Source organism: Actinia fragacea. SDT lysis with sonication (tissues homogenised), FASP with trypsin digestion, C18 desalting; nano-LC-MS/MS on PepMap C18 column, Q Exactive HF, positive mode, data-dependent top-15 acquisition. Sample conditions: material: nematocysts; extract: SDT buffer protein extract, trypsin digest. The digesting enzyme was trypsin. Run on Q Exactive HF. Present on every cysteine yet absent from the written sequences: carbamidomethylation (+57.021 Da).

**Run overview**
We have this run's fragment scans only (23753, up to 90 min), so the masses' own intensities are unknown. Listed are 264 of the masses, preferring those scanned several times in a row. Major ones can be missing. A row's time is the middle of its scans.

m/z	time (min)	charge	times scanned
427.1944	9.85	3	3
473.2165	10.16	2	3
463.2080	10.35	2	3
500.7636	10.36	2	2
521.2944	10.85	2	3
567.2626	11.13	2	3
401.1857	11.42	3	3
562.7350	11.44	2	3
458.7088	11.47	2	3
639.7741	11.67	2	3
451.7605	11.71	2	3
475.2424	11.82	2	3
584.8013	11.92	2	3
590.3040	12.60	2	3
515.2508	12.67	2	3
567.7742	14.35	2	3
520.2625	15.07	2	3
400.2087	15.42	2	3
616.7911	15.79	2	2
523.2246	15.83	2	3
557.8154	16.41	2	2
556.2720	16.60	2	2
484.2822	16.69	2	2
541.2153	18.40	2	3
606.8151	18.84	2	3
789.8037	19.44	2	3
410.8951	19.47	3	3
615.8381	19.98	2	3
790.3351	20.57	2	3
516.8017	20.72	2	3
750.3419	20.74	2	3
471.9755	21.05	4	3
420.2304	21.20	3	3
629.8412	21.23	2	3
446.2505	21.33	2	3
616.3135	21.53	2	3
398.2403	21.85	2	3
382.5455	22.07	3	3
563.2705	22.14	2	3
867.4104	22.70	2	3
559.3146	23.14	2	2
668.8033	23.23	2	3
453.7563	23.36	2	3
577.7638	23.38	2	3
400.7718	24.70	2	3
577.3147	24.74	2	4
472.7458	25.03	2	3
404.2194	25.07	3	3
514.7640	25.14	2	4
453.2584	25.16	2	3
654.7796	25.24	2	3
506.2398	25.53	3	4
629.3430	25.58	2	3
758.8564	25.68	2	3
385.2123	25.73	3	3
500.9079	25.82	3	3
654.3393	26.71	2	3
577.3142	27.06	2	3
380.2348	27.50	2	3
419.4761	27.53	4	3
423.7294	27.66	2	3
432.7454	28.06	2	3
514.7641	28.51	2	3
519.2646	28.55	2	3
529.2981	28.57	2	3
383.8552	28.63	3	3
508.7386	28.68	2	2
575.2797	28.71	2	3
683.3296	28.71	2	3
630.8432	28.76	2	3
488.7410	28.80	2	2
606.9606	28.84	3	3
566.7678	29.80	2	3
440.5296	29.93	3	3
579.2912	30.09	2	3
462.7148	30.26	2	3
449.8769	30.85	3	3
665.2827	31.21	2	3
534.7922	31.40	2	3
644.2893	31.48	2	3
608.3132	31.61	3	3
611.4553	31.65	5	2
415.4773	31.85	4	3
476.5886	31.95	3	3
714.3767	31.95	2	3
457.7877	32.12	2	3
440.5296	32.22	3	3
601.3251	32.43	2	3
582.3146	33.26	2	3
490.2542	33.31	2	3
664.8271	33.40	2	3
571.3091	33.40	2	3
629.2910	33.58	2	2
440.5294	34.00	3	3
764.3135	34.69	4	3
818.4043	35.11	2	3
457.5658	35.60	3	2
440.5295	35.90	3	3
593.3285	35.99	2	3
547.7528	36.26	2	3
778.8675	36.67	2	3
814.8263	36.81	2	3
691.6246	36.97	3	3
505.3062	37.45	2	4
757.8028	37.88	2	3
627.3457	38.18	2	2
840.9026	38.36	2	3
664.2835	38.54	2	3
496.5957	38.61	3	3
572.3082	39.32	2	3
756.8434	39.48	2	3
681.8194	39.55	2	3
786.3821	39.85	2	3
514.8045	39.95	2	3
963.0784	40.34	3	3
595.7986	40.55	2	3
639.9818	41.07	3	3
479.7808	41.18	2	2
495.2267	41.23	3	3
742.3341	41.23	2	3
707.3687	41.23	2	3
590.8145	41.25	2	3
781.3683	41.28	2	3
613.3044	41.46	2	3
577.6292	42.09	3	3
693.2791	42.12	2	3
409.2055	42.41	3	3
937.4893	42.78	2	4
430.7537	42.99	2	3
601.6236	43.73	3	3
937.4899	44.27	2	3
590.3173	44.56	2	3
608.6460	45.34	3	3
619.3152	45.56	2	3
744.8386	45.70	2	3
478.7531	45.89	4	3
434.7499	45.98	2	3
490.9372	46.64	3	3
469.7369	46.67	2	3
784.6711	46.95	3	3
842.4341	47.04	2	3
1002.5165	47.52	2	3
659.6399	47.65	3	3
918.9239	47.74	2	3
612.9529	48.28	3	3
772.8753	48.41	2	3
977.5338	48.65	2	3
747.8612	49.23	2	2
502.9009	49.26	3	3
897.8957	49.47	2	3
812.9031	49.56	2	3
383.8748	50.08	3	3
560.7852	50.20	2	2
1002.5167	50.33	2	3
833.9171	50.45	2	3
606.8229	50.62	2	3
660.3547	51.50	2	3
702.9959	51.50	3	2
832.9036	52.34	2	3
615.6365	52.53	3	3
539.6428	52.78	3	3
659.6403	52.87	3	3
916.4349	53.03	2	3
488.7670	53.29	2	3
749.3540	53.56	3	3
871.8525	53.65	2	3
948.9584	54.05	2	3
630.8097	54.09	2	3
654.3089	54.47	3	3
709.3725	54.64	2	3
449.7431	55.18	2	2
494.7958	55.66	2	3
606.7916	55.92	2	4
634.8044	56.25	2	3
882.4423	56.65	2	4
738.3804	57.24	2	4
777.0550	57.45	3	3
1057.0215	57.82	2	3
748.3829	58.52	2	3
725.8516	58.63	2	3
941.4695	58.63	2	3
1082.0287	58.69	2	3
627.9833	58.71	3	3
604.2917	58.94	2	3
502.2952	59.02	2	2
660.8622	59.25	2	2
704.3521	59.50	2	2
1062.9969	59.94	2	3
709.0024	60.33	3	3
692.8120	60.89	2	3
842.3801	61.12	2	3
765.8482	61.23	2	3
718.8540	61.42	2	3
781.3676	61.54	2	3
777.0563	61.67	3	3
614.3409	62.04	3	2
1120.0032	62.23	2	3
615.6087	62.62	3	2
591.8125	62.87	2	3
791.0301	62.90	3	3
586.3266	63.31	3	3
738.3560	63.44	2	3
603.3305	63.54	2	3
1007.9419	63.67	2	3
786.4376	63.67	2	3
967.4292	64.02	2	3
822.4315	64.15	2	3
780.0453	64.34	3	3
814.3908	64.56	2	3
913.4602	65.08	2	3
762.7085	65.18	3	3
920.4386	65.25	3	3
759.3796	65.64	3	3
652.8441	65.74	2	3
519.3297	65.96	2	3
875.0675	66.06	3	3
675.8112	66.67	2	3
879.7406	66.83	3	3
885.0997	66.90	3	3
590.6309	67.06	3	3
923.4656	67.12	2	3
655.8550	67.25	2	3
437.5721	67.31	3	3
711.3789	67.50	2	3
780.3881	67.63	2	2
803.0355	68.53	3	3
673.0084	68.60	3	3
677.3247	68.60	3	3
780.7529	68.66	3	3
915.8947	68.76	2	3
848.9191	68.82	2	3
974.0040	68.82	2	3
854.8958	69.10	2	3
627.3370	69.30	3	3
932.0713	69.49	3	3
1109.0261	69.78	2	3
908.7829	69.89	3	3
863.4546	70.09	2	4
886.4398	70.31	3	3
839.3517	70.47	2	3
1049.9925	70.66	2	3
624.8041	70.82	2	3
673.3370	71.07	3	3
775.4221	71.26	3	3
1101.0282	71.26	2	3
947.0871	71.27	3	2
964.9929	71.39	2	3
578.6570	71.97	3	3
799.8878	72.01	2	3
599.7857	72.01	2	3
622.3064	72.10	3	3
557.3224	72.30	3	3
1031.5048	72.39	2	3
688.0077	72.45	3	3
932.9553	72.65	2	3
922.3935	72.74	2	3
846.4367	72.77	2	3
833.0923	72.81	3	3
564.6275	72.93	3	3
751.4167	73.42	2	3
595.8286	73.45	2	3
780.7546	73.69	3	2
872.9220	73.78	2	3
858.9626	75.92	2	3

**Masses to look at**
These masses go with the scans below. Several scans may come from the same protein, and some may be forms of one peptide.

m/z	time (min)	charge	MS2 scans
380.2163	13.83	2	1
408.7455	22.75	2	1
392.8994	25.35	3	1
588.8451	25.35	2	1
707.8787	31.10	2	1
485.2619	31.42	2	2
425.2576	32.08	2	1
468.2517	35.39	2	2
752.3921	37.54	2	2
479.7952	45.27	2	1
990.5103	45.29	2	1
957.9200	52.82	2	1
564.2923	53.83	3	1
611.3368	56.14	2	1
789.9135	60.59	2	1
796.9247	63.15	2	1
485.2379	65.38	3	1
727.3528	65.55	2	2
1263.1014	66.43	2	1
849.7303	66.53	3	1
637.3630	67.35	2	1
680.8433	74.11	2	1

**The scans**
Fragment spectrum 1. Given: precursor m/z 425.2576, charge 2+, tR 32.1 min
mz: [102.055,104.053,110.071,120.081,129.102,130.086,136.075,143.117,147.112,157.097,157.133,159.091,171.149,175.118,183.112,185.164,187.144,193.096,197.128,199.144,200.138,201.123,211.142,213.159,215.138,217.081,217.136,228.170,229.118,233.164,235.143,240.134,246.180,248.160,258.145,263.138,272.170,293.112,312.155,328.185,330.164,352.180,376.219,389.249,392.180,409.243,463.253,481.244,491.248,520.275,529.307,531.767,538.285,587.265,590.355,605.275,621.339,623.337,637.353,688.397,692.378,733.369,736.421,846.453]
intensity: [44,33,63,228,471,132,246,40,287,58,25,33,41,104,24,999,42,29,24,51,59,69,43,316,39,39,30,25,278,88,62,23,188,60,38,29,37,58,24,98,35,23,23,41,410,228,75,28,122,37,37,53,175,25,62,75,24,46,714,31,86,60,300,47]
Ions assigned:
m/z 147.112: y1
m/z 246.180: y2
m/z 409.243: y3
m/z 538.285: y4
m/z 637.353: y5
m/z 736.421: y6
m/z 213.159: b2
m/z 129.102: y1-H2O
m/z 130.086: y1-NH3
m/z 228.170: y2-H2O
m/z 520.275: y4-H2O
m/z 185.164: a2
m/z 171.149: internal-VV-CO
m/z 199.144: internal-VV
m/z 201.123: internal-VE-CO
m/z 229.118: internal-VE
m/z 235.143: internal-YV-CO
m/z 263.138: internal-YV
m/z 293.112: internal-EY
m/z 328.185: internal-VVE
m/z 392.180: internal-VEY
m/z 491.248: internal-VVEY
m/z 102.055: imm E
m/z 136.075: imm Y
What it could be:
1) IVVEYVK, 99%
Protein: Serine/arginine-rich splicing factor RS2Z33-like (LOC116298017, A0A6P8I310, Actinia tenebrosa)

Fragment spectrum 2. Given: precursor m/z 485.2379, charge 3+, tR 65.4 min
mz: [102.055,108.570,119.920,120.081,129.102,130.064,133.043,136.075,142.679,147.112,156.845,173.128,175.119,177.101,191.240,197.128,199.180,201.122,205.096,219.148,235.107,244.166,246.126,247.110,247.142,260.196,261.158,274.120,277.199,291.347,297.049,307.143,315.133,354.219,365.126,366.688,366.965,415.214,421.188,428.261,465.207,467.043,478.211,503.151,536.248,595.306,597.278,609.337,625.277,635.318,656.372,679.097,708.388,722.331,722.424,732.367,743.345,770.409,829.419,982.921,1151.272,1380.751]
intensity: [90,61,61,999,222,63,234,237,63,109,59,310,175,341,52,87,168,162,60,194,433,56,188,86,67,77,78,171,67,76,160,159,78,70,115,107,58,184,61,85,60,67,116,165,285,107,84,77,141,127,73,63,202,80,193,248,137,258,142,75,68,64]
Ions assigned:
m/z 147.112: y1
m/z 307.143: y2
m/z 465.207: y4
m/z 536.248: y5
m/z 635.318: y6
m/z 732.367: y7
m/z 366.688: y7++
m/z 829.419: y8
m/z 415.214: y8++
m/z 205.096: b2
m/z 365.126: b3
m/z 478.211: b4
m/z 625.277: b5
m/z 722.331: b6
m/z 129.102: y1-H2O
m/z 177.101: a2
m/z 421.188: internal-FCL
m/z 120.081: imm F
m/z 133.043: imm C(cam)
What it could be:
1) GFCLFPPVAGTCK, 99%
Protein: KappaPI-actitoxin-Avd3e-like (LOC116295041, A0A6P8HTQ4, Actinia tenebrosa)

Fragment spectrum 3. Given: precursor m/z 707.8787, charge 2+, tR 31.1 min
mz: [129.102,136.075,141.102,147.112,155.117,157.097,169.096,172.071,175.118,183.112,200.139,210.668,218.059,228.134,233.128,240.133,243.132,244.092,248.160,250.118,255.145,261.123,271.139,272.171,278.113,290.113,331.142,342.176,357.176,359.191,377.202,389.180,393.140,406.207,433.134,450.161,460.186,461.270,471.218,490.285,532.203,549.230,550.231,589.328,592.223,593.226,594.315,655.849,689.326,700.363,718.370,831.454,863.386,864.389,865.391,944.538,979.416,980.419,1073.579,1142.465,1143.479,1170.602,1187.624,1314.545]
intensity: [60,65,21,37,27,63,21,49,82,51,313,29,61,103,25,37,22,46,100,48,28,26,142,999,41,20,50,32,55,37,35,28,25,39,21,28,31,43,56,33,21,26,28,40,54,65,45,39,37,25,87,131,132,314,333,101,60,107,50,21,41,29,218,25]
Ions assigned:
m/z 147.112: y1
m/z 461.270: y4
m/z 589.328: y5
m/z 718.370: y6
m/z 831.454: y7
m/z 944.538: y8
m/z 1073.579: y9
m/z 1187.624: y10
m/z 594.315: y10++
m/z 228.134: b2
m/z 342.176: b3
m/z 471.218: b4
m/z 129.102: y1-H2O
m/z 700.363: y6-H2O
m/z 1170.602: y10-NH3
m/z 200.139: a2
m/z 357.176: internal-INE
What it could be:
1) NINELIEQGKEK, 99%
Protein: Large ribosomal subunit protein P2 (LOC116290375, A0A6P8HDX6, Actinia tenebrosa)

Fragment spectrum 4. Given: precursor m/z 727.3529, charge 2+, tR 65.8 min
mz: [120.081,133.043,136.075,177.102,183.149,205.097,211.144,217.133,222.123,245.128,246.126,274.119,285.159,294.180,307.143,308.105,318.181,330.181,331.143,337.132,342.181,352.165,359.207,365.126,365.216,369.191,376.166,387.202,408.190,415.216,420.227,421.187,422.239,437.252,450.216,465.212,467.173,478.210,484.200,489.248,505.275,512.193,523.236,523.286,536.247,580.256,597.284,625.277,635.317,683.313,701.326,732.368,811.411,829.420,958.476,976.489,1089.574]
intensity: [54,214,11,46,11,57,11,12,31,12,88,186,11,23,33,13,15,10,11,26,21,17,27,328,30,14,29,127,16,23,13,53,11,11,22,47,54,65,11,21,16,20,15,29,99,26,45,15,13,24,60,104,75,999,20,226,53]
Same neutral mass as scan 2, at another charge and at about the same time. Recurring here: scan 2's b5, y2, y4, y5, y6, y7, y8 and y8++.
Ions assigned:
m/z 307.143: y2
m/z 408.190: y3
m/z 465.212: y4
m/z 536.247: y5
m/z 635.317: y6
m/z 732.368: y7
m/z 829.420: y8
m/z 415.216: y8++
m/z 976.489: y9
m/z 1089.574: y10
m/z 205.097: b2
m/z 365.126: b3
m/z 478.210: b4
m/z 625.277: b5
m/z 811.411: y8-H2O
m/z 958.476: y9-H2O
m/z 177.102: a2
m/z 337.132: a3
m/z 450.216: a4
m/z 597.284: a5
m/z 217.133: internal-FP-CO
m/z 245.128: internal-FP
m/z 246.126: internal-CL-CO
m/z 274.119: internal-CL
m/z 294.180: internal-PPV
m/z 308.105: internal-FC
m/z 342.181: internal-FPP
m/z 365.216: internal-PPVA
m/z 421.187: internal-FCL
m/z 422.239: internal-PPVAG
m/z 523.286: internal-PPVAGT
m/z 120.081: imm F
m/z 133.043: imm C(cam)
What it could be:
1) GFCLFPPVAGTCK, 99%
Protein: KappaPI-actitoxin-Avd3e-like (LOC116295041, A0A6P8HTQ4, Actinia tenebrosa)

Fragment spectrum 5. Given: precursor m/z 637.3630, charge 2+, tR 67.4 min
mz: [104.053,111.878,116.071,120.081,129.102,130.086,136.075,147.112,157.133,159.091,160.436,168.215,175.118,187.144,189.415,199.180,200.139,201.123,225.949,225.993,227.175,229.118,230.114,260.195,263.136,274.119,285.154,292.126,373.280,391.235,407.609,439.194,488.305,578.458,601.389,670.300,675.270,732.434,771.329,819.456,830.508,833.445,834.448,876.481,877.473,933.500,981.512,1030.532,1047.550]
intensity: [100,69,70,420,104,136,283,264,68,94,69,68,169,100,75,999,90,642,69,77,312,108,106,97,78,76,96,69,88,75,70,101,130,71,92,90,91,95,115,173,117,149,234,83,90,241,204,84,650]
Ions assigned:
m/z 147.112: y1
m/z 260.195: y2
m/z 373.280: y3
m/z 488.305: y4
m/z 601.389: y5
m/z 732.434: y6
m/z 819.456: y7
m/z 876.481: y8
m/z 933.500: y9
m/z 1047.550: y10
m/z 227.175: b2
m/z 129.102: y1-H2O
m/z 130.086: y1-NH3
m/z 199.180: a2
m/z 201.123: internal-LD-CO
m/z 229.118: internal-LD
m/z 285.154: internal-LNG
m/z 104.053: imm M
What it could be:
1) LLNGGSMLDIIK, 99%
Protein: non-specific serine/threonine protein kinase (LOC116300045, A0A6P8IBI6, Actinia tenebrosa)

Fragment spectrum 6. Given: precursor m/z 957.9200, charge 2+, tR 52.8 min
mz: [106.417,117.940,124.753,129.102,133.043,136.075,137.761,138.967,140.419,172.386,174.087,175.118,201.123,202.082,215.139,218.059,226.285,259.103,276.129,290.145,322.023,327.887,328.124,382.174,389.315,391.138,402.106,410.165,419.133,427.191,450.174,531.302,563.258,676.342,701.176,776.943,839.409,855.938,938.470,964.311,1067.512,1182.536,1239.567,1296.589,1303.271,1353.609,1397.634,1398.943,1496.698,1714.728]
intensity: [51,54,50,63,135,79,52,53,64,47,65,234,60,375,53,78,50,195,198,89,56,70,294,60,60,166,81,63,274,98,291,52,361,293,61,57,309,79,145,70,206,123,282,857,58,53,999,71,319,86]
Ions assigned:
m/z 175.118: y1
m/z 290.145: y2
m/z 450.174: y3
m/z 563.258: y4
m/z 676.342: y5
m/z 839.409: y6
m/z 938.470: y7
m/z 1067.512: y8
m/z 1182.536: y9
m/z 1239.567: y10
m/z 1296.589: y11
m/z 1397.634: y12
m/z 1496.698: y13
m/z 202.082: b2
m/z 259.103: b3
m/z 419.133: b4
m/z 402.106: b4-NH3
m/z 174.087: a2
m/z 391.138: a4
m/z 201.123: internal-VT
m/z 218.059: internal-GC
m/z 133.043: imm C(cam)
m/z 136.075: imm Y
What it could be:
1) NSGCVTGGDEVYLLCDR, 99%
Protein: Nuclear factor NF-kappa-B p105 subunit-like (LOC116300424, A0A6P8ICB3, Actinia tenebrosa)

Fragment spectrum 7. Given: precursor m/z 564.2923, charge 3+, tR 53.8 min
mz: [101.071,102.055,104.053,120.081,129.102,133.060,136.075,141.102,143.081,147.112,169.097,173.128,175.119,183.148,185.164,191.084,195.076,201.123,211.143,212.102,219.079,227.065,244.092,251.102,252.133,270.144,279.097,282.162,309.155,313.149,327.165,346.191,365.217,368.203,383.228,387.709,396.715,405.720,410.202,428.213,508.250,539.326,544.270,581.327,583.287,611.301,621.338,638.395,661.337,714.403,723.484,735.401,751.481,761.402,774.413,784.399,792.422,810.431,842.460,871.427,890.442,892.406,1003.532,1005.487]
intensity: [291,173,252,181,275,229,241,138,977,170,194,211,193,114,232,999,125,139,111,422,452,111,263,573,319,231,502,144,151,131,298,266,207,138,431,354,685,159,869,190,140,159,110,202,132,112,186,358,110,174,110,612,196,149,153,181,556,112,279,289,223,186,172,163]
Ions assigned:
m/z 147.112: y1
m/z 761.402: y6
m/z 890.442: y7
m/z 1003.532: y8
m/z 611.301: y10++
m/z 129.102: y1-H2O
m/z 784.399: b7-NH3
m/z 101.071: a1
m/z 102.055: imm E
m/z 104.053: imm M
What it could be:
1) QELVSMLEEDELKK, 90%
Protein: ADP-ribosylation factor-like protein 1 (LOC116301497, A0A6P8IHZ8, Actinia tenebrosa)

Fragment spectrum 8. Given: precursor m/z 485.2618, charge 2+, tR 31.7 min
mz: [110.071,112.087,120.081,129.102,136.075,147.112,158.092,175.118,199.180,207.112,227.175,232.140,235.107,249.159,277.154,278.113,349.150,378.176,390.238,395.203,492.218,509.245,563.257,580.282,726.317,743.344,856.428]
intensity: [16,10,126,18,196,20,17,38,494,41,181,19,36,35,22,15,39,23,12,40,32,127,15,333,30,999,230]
Ions assigned:
m/z 175.118: y1
m/z 232.140: y2
m/z 395.203: y3
m/z 509.245: y4
m/z 580.282: y5
m/z 743.344: y6
m/z 856.428: y7
m/z 227.175: b2
m/z 390.238: b3
m/z 158.092: y1-NH3
m/z 378.176: y3-NH3
m/z 492.218: y4-NH3
m/z 563.257: y5-NH3
m/z 726.317: y6-NH3
m/z 199.180: a2
m/z 207.112: internal-YA-CO
m/z 235.107: internal-YA
m/z 249.159: internal-LY-CO
m/z 277.154: internal-LY
m/z 278.113: internal-NY
m/z 349.150: internal-YAN
m/z 112.087: imm R-NH3
m/z 136.075: imm Y
What it could be:
1) ILYANYGR, 99%
Protein: L-rhamnose-binding lectin ELEL-1-like (LOC116292782, A0A6P8HLZ5, Actinia tenebrosa)

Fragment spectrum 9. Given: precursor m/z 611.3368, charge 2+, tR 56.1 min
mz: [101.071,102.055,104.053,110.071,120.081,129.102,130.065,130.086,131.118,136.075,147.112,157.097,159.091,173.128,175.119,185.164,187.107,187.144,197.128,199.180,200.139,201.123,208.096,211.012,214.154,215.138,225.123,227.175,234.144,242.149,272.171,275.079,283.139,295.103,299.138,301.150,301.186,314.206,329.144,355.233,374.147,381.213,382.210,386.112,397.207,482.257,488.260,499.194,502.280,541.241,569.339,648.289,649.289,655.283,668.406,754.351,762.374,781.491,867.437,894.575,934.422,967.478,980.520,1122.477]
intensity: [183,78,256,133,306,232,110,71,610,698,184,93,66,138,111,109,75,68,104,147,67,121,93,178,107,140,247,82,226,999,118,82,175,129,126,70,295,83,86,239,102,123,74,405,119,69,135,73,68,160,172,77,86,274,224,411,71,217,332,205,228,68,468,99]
Ions assigned:
m/z 147.112: y1
m/z 234.144: y2
m/z 381.213: y3
m/z 541.241: y4
m/z 655.283: y5
m/z 754.351: y6
m/z 867.437: y7
m/z 980.520: y8
m/z 242.149: b2
m/z 355.233: b3
m/z 129.102: y1-H2O
m/z 130.086: y1-NH3
m/z 225.123: b2-NH3
m/z 214.154: a2
m/z 374.147: internal-VNC
m/z 101.071: imm Q
m/z 120.081: imm F
What it could be:
1) LQLIVNCFSK, 99%
Protein: Uncharacterized protein LOC116289893 (LOC116289893, A0A6P8HC41, Actinia tenebrosa)
Probably mixed in: GDGVILVSPPLR, charge 2, m/z 611.86; its peaks: y1 175.119, b4 329.144, y5 569.339, y6 668.406, y7 781.491, y8 894.575

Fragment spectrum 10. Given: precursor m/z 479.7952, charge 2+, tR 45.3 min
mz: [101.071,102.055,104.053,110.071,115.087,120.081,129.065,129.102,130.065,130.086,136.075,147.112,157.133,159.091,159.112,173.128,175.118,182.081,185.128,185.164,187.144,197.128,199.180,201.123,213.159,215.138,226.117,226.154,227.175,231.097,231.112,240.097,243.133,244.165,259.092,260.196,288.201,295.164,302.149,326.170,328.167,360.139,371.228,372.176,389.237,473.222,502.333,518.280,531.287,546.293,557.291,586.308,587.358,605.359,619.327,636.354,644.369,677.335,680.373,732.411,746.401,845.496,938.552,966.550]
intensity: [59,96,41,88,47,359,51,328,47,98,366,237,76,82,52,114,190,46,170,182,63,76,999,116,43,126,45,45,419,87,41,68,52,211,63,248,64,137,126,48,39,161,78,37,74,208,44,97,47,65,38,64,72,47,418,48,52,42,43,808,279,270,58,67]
Ions assigned:
m/z 147.112: y1
m/z 260.196: y2
m/z 389.237: y3
m/z 518.280: y4
m/z 619.327: y5
m/z 732.411: y6
m/z 845.496: y7
m/z 227.175: b2
m/z 129.102: y1-H2O
m/z 130.086: y1-NH3
m/z 371.228: y3-H2O
m/z 199.180: a2
m/z 187.144: internal-IT-CO
m/z 197.128: internal-IT-H2O
m/z 215.138: internal-IT
m/z 231.097: internal-TE
m/z 243.133: internal-EL
m/z 259.092: internal-EE
m/z 360.139: internal-TEE
m/z 372.176: internal-EEL
m/z 473.222: internal-ITEE
m/z 102.055: imm E
What it could be:
1) ILITEELK, 99%
Protein: Uncharacterized protein LOC116294419 (LOC116294419, A0A6P8HQQ1, Actinia tenebrosa)

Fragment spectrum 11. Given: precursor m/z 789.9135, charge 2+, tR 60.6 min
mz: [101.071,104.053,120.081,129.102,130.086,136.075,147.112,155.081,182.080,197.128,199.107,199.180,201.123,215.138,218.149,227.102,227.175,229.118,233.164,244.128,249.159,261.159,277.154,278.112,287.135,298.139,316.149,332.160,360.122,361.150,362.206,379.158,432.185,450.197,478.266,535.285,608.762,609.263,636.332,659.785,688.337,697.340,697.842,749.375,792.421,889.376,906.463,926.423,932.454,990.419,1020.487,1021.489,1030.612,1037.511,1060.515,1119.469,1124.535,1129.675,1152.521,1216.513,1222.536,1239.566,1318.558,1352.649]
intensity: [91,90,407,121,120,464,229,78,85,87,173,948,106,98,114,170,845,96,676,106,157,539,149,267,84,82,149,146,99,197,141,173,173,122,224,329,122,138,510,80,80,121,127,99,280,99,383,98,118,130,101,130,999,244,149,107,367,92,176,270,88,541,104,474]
Ions assigned:
m/z 147.112: y1
m/z 218.149: y2
m/z 478.266: y4
m/z 535.285: y5
m/z 636.332: y6
m/z 792.421: y8
m/z 906.463: y9
m/z 1037.511: y10
m/z 1124.535: y11
m/z 1239.566: y12
m/z 1352.649: y13
m/z 227.175: b2
m/z 129.102: y1-H2O
m/z 130.086: y1-NH3
m/z 201.123: y2-NH3
m/z 1020.487: y10-NH3
m/z 1222.536: y12-NH3
m/z 199.180: a2
m/z 155.081: internal-GP
m/z 229.118: internal-LD
m/z 298.139: internal-LDS-H2O
m/z 316.149: internal-LDS
m/z 332.160: internal-PYA
m/z 104.053: imm M
m/z 136.075: imm Y
What it could be:
1) LLLDSMNGVTGPYAK, 99%
Protein: phosphoglucomutase (alpha-D-glucose-1,6-bisphosphate-dependent) (LOC116307973, A0A6P8J8R7, Actinia tenebrosa)
Probably mixed in: YNTAVPSVLTLTATK, charge 2, m/z 789.94; its peaks: b2 278.112, b3 379.158, b4 450.197, y10 1030.612, y11 1129.675

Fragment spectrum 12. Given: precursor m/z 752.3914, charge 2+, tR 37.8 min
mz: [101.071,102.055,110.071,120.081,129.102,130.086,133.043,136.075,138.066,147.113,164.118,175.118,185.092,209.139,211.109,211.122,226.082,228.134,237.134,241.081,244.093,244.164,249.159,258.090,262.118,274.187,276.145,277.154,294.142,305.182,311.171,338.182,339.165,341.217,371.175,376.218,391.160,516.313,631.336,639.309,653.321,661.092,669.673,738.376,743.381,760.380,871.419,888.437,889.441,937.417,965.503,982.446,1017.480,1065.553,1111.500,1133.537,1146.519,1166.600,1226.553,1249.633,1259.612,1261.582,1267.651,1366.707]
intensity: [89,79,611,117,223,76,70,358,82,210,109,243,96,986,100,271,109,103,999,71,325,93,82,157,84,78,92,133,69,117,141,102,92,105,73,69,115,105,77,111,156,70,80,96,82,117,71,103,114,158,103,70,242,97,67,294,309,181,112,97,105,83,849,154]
Ions assigned:
m/z 147.113: y1
m/z 305.182: y3
m/z 376.218: y4
m/z 653.321: y6
m/z 1065.553: y10
m/z 1166.600: y11
m/z 1267.651: y12
m/z 1366.707: y13
m/z 237.134: b2
m/z 338.182: b3
m/z 639.309: b6
m/z 738.376: b7
m/z 965.503: b9
m/z 129.102: y1-H2O
m/z 130.086: y1-NH3
m/z 1249.633: y12-H2O
m/z 209.139: a2
m/z 743.381: p-H2O++
m/z 228.134: internal-LN
m/z 102.055: imm E
m/z 110.071: imm H
m/z 136.075: imm Y
What it could be:
1) HVTTAEVLNYASAK, 99%
Protein: Melanotransferrin-like (LOC116303713, A0A6P8IS45, Actinia tenebrosa)

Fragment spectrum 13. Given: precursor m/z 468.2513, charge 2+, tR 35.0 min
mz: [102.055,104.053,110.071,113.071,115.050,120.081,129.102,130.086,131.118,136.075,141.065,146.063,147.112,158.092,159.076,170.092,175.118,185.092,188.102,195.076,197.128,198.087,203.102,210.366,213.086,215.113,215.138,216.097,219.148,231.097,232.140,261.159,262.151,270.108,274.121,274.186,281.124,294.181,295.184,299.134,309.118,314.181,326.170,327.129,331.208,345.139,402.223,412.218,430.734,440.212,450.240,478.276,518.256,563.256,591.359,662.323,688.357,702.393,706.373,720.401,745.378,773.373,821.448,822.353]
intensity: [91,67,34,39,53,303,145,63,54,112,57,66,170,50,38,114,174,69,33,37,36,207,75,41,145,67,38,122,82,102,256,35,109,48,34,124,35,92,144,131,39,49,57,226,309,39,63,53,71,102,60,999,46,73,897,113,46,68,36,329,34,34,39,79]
Ions assigned:
m/z 175.118: y1
m/z 232.140: y2
m/z 331.208: y3
m/z 478.276: y4
m/z 591.359: y5
m/z 720.401: y6
m/z 821.448: y7
m/z 115.050: b2
m/z 216.097: b3
m/z 345.139: b4
m/z 158.092: y1-NH3
m/z 215.113: y2-NH3
m/z 314.181: y3-NH3
m/z 702.393: y6-H2O
m/z 402.223: y7-H2O++
m/z 430.734: y8-H2O++
m/z 198.087: b3-H2O
m/z 327.129: b4-H2O
m/z 440.212: b5-H2O
m/z 188.102: a3
m/z 141.065: internal-GT-H2O
m/z 159.076: internal-GT
m/z 203.102: internal-TE-CO
m/z 213.086: internal-TE-H2O
m/z 231.097: internal-TE
m/z 261.159: internal-LF
m/z 102.055: imm E
m/z 120.081: imm F
What it could be:
1) GGTELFVGR, 99%
Protein: Serine/arginine-rich splicing factor RS2Z33-like (LOC116298017, A0A6P8I310, Actinia tenebrosa)

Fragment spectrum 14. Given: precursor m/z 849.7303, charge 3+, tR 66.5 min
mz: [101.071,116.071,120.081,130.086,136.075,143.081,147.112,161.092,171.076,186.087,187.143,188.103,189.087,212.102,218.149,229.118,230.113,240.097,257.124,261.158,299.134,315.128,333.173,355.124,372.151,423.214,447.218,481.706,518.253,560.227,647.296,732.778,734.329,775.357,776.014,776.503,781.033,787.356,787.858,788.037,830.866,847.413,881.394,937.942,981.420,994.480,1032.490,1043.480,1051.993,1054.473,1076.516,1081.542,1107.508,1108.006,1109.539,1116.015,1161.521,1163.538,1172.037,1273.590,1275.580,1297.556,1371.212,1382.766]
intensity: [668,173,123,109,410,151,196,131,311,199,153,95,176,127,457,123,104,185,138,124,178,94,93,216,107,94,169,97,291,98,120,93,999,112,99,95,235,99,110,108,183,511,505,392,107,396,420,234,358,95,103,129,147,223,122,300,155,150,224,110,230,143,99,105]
Ions assigned: no ion series assigned
What it could be: none found

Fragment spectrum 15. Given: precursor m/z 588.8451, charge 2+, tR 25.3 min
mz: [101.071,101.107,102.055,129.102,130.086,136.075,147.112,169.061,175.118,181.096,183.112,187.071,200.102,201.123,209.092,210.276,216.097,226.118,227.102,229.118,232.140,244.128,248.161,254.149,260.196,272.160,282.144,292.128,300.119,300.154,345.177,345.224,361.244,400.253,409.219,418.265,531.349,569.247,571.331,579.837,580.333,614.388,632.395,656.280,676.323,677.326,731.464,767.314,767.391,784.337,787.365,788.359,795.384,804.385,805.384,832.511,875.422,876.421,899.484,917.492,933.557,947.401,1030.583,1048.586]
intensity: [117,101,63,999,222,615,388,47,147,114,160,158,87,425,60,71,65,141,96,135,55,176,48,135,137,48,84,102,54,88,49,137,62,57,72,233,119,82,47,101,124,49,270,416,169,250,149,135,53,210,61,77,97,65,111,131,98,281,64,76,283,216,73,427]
Ions assigned:
m/z 147.112: y1
m/z 260.196: y2
m/z 361.244: y3
m/z 418.265: y4
m/z 531.349: y5
m/z 632.395: y6
m/z 731.464: y7
m/z 832.511: y8
m/z 933.557: y9
m/z 1048.586: y10
m/z 244.128: b2
m/z 345.177: b3
m/z 917.492: b9
m/z 1030.583: b10
m/z 129.102: y1-H2O
m/z 130.086: y1-NH3
m/z 400.253: y4-H2O
m/z 614.388: y6-H2O
m/z 226.118: b2-H2O
m/z 227.102: b2-NH3
m/z 899.484: b9-H2O
m/z 101.107: a1
m/z 579.837: p-H2O++
m/z 580.333: p-NH3++
m/z 254.149: internal-TIG-H2O
m/z 272.160: internal-TIG
What it could be:
1) KDTTVTIGTLK, 99%
Protein: Melanotransferrin-like (LOC116303713, A0A6P8IS45, Actinia tenebrosa)
Probably mixed in: EGIAQSEDIGR, charge 2, m/z 587.79; its peaks: y1 175.118, b2 187.071, y2 232.140, b3 300.154, y3 345.224, y6 676.323, y7 804.385, y8 875.422

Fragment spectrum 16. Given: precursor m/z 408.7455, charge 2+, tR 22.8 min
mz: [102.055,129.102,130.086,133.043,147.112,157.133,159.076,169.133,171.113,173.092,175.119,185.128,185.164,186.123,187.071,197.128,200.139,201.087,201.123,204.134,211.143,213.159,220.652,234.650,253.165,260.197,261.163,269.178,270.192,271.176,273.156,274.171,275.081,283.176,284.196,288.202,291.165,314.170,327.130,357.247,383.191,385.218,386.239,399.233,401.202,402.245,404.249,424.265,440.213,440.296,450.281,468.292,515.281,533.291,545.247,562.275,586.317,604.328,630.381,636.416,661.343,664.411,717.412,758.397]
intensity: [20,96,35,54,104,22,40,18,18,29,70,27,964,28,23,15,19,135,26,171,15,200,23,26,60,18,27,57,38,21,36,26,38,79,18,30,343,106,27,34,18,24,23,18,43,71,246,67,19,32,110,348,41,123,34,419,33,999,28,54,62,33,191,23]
Ions assigned:
m/z 147.112: y1
m/z 204.134: y2
m/z 291.165: y3
m/z 404.249: y4
m/z 533.291: y5
m/z 604.328: y6
m/z 717.412: y7
m/z 213.159: b2
m/z 284.196: b3
m/z 129.102: y1-H2O
m/z 130.086: y1-NH3
m/z 186.123: y2-H2O
m/z 273.156: y3-H2O
m/z 386.239: y4-H2O
m/z 515.281: y5-H2O
m/z 586.317: y6-H2O
m/z 185.164: a2
m/z 157.133: internal-IA-CO
m/z 173.092: internal-AE-CO
m/z 185.128: internal-IA
m/z 201.087: internal-AE
m/z 201.123: internal-LS
m/z 314.170: internal-IAE
m/z 401.202: internal-AELS
m/z 102.055: imm E
What it could be:
1) VIAELSGK, 99%
Protein: Large ribosomal subunit protein P2 (LOC116290375, A0A6P8HDX6, Actinia tenebrosa)

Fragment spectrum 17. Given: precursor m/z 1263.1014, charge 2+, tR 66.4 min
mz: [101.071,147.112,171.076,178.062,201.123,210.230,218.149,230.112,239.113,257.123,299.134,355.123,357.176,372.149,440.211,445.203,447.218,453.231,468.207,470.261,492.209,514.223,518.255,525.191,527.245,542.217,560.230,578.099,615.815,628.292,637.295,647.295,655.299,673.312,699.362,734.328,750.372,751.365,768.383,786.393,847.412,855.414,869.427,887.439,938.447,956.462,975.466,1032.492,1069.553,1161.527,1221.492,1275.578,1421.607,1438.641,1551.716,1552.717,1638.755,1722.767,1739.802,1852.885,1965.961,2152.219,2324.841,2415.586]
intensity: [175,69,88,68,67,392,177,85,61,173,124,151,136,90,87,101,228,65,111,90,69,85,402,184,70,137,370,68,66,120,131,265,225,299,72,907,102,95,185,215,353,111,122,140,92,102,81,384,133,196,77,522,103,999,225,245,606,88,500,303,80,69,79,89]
Ions assigned:
m/z 147.112: y1
m/z 218.149: y2
m/z 447.218: y4
m/z 518.255: y5
m/z 647.295: y6
m/z 734.328: y7
m/z 847.412: y8
m/z 975.466: y9
m/z 1032.492: y10
m/z 1161.527: y11
m/z 1275.578: y12
m/z 1438.641: y13
m/z 1551.716: y14
m/z 1638.755: y15
m/z 1739.802: y16
m/z 1852.885: y17
m/z 1965.961: y18
m/z 445.203: b4
m/z 560.230: b5
m/z 673.312: b6
m/z 786.393: b7
m/z 887.439: b8
m/z 201.123: y2-NH3
m/z 1421.607: y13-NH3
m/z 1722.767: y16-NH3
m/z 171.076: b2-H2O
m/z 299.134: b3-H2O
m/z 542.217: b5-H2O
m/z 655.299: b6-H2O
m/z 768.383: b7-H2O
m/z 869.427: b8-H2O
m/z 956.462: b9-H2O
m/z 1069.553: b10-H2O
m/z 230.112: internal-TQ
m/z 257.123: internal-QQ
m/z 357.176: internal-QDL
m/z 372.149: internal-QQD
m/z 470.261: internal-QDLL
m/z 101.071: imm Q
m/z 1552.717: y14 M+1
What it could be:
1) STQQDLLTSIYNEGQISEANDAK, 99%
Protein: ATP synthase subunit alpha (LOC116299282, A0A6P8ICY6, Actinia tenebrosa)

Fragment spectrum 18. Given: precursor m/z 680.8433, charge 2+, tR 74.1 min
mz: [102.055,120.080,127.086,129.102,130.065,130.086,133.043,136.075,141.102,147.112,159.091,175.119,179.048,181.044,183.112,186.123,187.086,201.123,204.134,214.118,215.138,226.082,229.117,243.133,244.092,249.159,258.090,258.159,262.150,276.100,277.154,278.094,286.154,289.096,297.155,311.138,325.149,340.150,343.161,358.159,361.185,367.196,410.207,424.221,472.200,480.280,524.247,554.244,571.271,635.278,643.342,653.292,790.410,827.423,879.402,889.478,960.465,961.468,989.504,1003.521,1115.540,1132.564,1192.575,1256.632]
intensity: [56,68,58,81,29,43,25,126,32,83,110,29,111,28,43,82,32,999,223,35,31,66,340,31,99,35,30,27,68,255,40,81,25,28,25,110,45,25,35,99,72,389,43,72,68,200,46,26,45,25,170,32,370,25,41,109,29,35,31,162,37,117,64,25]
Ions assigned:
m/z 147.112: y1
m/z 204.134: y2
m/z 367.196: y3
m/z 480.280: y4
m/z 643.342: y5
m/z 790.410: y6
m/z 889.478: y7
m/z 1003.521: y8
m/z 1132.564: y9
m/z 229.117: b2
m/z 358.159: b3
m/z 472.200: b4
m/z 571.271: b5
m/z 129.102: y1-H2O
m/z 130.086: y1-NH3
m/z 186.123: y2-H2O
m/z 1115.540: y9-NH3
m/z 340.150: b3-H2O
m/z 554.244: b5-NH3
m/z 201.123: a2
m/z 214.118: internal-NV
m/z 215.138: internal-LE-CO
m/z 226.082: internal-EN-H2O
m/z 243.133: internal-LE
m/z 244.092: internal-EN
m/z 249.159: internal-YL-CO
m/z 277.154: internal-YL
m/z 311.138: internal-FY
m/z 325.149: internal-ENV-H2O
m/z 343.161: internal-ENV
m/z 361.185: internal-NVF
m/z 410.207: internal-VFY
m/z 424.221: internal-FYL
m/z 524.247: internal-NVFY
m/z 102.055: imm E
m/z 120.080: imm F
m/z 136.075: imm Y
What it could be:
1) DLENVFYLYGK, 99%
Protein: Serine/arginine-rich splicing factor RS2Z33-like (LOC116298017, A0A6P8I310, Actinia tenebrosa)

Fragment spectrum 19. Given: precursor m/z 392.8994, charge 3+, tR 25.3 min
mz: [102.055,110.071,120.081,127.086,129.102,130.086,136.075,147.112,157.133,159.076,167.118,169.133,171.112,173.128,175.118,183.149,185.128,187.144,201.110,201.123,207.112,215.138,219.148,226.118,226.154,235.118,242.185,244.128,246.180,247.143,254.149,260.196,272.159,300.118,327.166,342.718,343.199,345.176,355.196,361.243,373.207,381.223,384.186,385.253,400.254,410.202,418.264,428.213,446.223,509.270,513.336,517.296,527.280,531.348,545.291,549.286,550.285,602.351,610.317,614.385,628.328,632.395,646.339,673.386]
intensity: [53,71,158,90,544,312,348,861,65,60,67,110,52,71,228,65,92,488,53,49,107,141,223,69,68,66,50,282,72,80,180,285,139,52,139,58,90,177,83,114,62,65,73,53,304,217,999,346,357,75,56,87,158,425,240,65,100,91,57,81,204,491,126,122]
Same neutral mass as scan 15, in a different charge state and at about the same time. Shared peaks include scan 15's b2, b3, y1, y2, y3, y4, y5 and y6.
Ions assigned:
m/z 147.112: y1
m/z 260.196: y2
m/z 361.243: y3
m/z 418.264: y4
m/z 531.348: y5
m/z 632.395: y6
m/z 244.128: b2
m/z 345.176: b3
m/z 446.223: b4
m/z 545.291: b5
m/z 646.339: b6
m/z 129.102: y1-H2O
m/z 130.086: y1-NH3
m/z 242.185: y2-H2O
m/z 400.254: y4-H2O
m/z 201.123: y4-NH3++
m/z 513.336: y5-H2O
m/z 614.385: y6-H2O
m/z 226.118: b2-H2O
m/z 327.166: b3-H2O
m/z 428.213: b4-H2O
m/z 527.280: b5-H2O
m/z 628.328: b6-H2O
m/z 517.296: a5
m/z 159.076: internal-GT
m/z 171.112: internal-IG
m/z 187.144: internal-TI-CO
m/z 215.138: internal-TI
m/z 254.149: internal-TIG-H2O
m/z 272.159: internal-TIG
m/z 373.207: internal-TIGT
What it could be:
1) KDTTVTIGTLK, 99%
Protein: Melanotransferrin-like (LOC116303713, A0A6P8IS45, Actinia tenebrosa)

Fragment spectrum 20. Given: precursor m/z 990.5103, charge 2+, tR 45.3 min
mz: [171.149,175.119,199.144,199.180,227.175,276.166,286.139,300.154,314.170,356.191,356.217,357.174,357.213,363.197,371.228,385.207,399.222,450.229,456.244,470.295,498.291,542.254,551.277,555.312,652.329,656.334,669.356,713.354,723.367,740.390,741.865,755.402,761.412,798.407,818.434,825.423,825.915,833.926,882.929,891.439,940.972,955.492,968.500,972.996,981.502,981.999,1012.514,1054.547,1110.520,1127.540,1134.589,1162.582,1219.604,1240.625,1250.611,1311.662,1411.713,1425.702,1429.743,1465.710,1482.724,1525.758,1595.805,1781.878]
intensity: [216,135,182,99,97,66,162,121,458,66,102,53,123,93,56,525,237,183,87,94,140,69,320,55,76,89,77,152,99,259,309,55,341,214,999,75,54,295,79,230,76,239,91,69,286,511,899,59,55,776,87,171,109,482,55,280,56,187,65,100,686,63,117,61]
Ions assigned:
m/z 175.119: y1
m/z 276.166: y2
m/z 363.197: y3
m/z 450.229: y4
m/z 551.277: y5
m/z 761.412: y7
m/z 818.434: y8
m/z 955.492: y9
m/z 1012.514: y10
m/z 1127.540: y11
m/z 1240.625: y12
m/z 1311.662: y13
m/z 656.334: y13++
m/z 1425.702: y14
m/z 713.354: y14++
m/z 1482.724: y15
m/z 741.865: y15++
m/z 1595.805: y16
m/z 798.407: y16++
m/z 833.926: y17++
m/z 1781.878: y18
m/z 891.439: y18++
m/z 940.972: y19++
m/z 199.144: b2
m/z 314.170: b3
m/z 385.207: b4
m/z 498.291: b5
m/z 555.312: b6
m/z 669.356: b7
m/z 740.390: b8
m/z 968.500: b10
m/z 1162.582: b12
m/z 1219.604: b13
m/z 1429.743: b15
m/z 1110.520: y11-NH3
m/z 1465.710: y15-NH3
m/z 882.929: y18-NH3++
m/z 652.329: b7-NH3
m/z 723.367: b8-NH3
m/z 171.149: a2
m/z 357.213: a4
m/z 470.295: a5
m/z 1134.589: a12
m/z 981.502: p-H2O++
m/z 981.999: p-NH3++
m/z 286.139: internal-VDA
m/z 300.154: internal-DAL
m/z 356.191: internal-ALGN
m/z 357.174: internal-DALG
m/z 399.222: internal-VDAL
What it could be:
1) VVDALGNAIDGHGPITSSTR, 99%
Protein: ATP synthase subunit alpha (LOC116299282, A0A6P8ICY6, Actinia tenebrosa)

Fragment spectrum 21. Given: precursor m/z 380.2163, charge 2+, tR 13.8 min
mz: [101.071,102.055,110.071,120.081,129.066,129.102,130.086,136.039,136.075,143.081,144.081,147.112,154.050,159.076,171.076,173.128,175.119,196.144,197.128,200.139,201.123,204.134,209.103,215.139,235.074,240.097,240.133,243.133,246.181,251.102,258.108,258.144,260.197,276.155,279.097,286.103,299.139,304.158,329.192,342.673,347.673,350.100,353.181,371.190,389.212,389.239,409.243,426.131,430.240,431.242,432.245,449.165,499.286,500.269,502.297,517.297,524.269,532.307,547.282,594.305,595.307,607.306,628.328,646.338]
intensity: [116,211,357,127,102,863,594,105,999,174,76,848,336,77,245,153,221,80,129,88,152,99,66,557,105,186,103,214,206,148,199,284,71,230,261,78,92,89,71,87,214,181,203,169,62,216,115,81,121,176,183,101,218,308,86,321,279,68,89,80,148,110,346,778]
Ions assigned: no ion series assigned
What it could be: unidentified

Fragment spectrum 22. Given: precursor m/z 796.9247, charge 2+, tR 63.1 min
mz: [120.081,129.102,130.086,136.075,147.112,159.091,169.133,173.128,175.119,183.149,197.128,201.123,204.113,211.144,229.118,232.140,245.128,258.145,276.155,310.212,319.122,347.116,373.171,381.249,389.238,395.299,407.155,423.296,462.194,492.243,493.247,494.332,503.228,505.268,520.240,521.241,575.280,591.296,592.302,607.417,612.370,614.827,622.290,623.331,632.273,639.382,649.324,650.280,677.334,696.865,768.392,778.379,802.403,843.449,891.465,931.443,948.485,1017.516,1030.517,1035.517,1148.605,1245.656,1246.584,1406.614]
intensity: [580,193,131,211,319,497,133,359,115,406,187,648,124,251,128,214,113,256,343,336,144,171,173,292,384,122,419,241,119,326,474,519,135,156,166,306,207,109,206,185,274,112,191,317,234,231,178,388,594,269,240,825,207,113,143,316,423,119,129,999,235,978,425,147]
Ions assigned:
m/z 175.119: y1
m/z 677.334: y5
m/z 778.379: y6
m/z 891.465: y7
m/z 948.485: y8
m/z 1035.517: y9
m/z 1148.605: y10
m/z 1245.656: y11
m/z 623.331: y11++
m/z 696.865: y12++
m/z 201.123: b2
m/z 1017.516: y9-H2O
m/z 173.128: a2
m/z 258.145: internal-ISG
m/z 120.081: imm F
m/z 136.075: imm Y
What it could be:
1) TVFPISGLTPYQNR, 99%
Protein: Replication protein A subunit (LOC116306310, A0A6P8J274, Actinia tenebrosa)
Probably mixed in: WCSEVENILDDGR, charge 2, m/z 796.86; its peaks: y2 232.140, b2 347.116, y4 462.194, y5 575.280, y7 802.403, y8 931.443, y9 1030.517, y11 1246.584, y12 1406.614

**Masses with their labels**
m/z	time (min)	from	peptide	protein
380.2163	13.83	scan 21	no label	-
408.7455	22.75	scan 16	VIAELSGK	Large ribosomal subunit protein P2 (A0A6P8HDX6)
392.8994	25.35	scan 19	KDTTVTIGTLK	Melanotransferrin-like (A0A6P8IS45)
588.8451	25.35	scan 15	KDTTVTIGTLK	Melanotransferrin-like (A0A6P8IS45)
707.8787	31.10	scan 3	NINELIEQGKEK	Large ribosomal subunit protein P2 (A0A6P8HDX6)
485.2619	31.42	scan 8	ILYANYGR	L-rhamnose-binding lectin ELEL-1-like (A0A6P8HLZ5)
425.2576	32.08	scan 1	IVVEYVK	Serine/arginine-rich splicing factor RS2Z33-like (A0A6P8I310)
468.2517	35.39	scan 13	GGTELFVGR	Serine/arginine-rich splicing factor RS2Z33-like (A0A6P8I310)
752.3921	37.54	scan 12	HVTTAEVLNYASAK	Melanotransferrin-like (A0A6P8IS45)
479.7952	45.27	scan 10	ILITEELK	Uncharacterized protein LOC116294419 (A0A6P8HQQ1)
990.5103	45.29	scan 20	VVDALGNAIDGHGPITSSTR	ATP synthase subunit alpha (A0A6P8ICY6)
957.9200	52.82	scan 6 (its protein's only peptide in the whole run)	NSGCVTGGDEVYLLCDR	Nuclear factor NF-kappa-B p105 subunit-like (A0A6P8ICB3) (rests on one peptide)
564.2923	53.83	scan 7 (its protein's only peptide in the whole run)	QELVSMLEEDELKK	ADP-ribosylation factor-like protein 1 (A0A6P8IHZ8) (rests on one peptide)
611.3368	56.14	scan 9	LQLIVNCFSK	Uncharacterized protein LOC116289893 (A0A6P8HC41)
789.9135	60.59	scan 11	LLLDSMNGVTGPYAK	phosphoglucomutase (alpha-D-glucose-1,6-bisphosphate-dependent) (A0A6P8J8R7)
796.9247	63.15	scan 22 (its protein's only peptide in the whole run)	TVFPISGLTPYQNR	Replication protein A subunit (A0A6P8J274) (rests on one peptide)
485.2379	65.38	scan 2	GFCLFPPVAGTCK	KappaPI-actitoxin-Avd3e-like (A0A6P8HTQ4)
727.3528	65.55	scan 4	GFCLFPPVAGTCK	KappaPI-actitoxin-Avd3e-like (A0A6P8HTQ4)
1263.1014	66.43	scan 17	STQQDLLTSIYNEGQISEANDAK	ATP synthase subunit alpha (A0A6P8ICY6)
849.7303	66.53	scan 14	no label	-
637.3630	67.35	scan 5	LLNGGSMLDIIK	non-specific serine/threonine protein kinase (A0A6P8IBI6)
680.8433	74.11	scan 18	DLENVFYLYGK	Serine/arginine-rich splicing factor RS2Z33-like (A0A6P8I310)

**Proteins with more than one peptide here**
- Scans 1, 13 and 18: 3 peptides of Serine/arginine-rich splicing factor RS2Z33-like (LOC116298017, A0A6P8I310, Actinia tenebrosa). These scans cover residues 9-17, 26-36 and 78-84 of its 183 residues.
- Scans 3 and 16: 2 peptides of Large ribosomal subunit protein P2 (LOC116290375, A0A6P8HDX6, Actinia tenebrosa). These scans cover residues 42-61 of its 112 residues.
- Scans 12, 15 and 19: 2 peptides of Melanotransferrin-like (LOC116303713, A0A6P8IS45, Actinia tenebrosa). These scans cover residues 120-130 and 232-245 of its 395 residues.
- Scans 17 and 20: 2 peptides of ATP synthase subunit alpha (LOC116299282, A0A6P8ICY6, Actinia tenebrosa). These scans cover residues 152-171 and 519-541 of its 554 residues.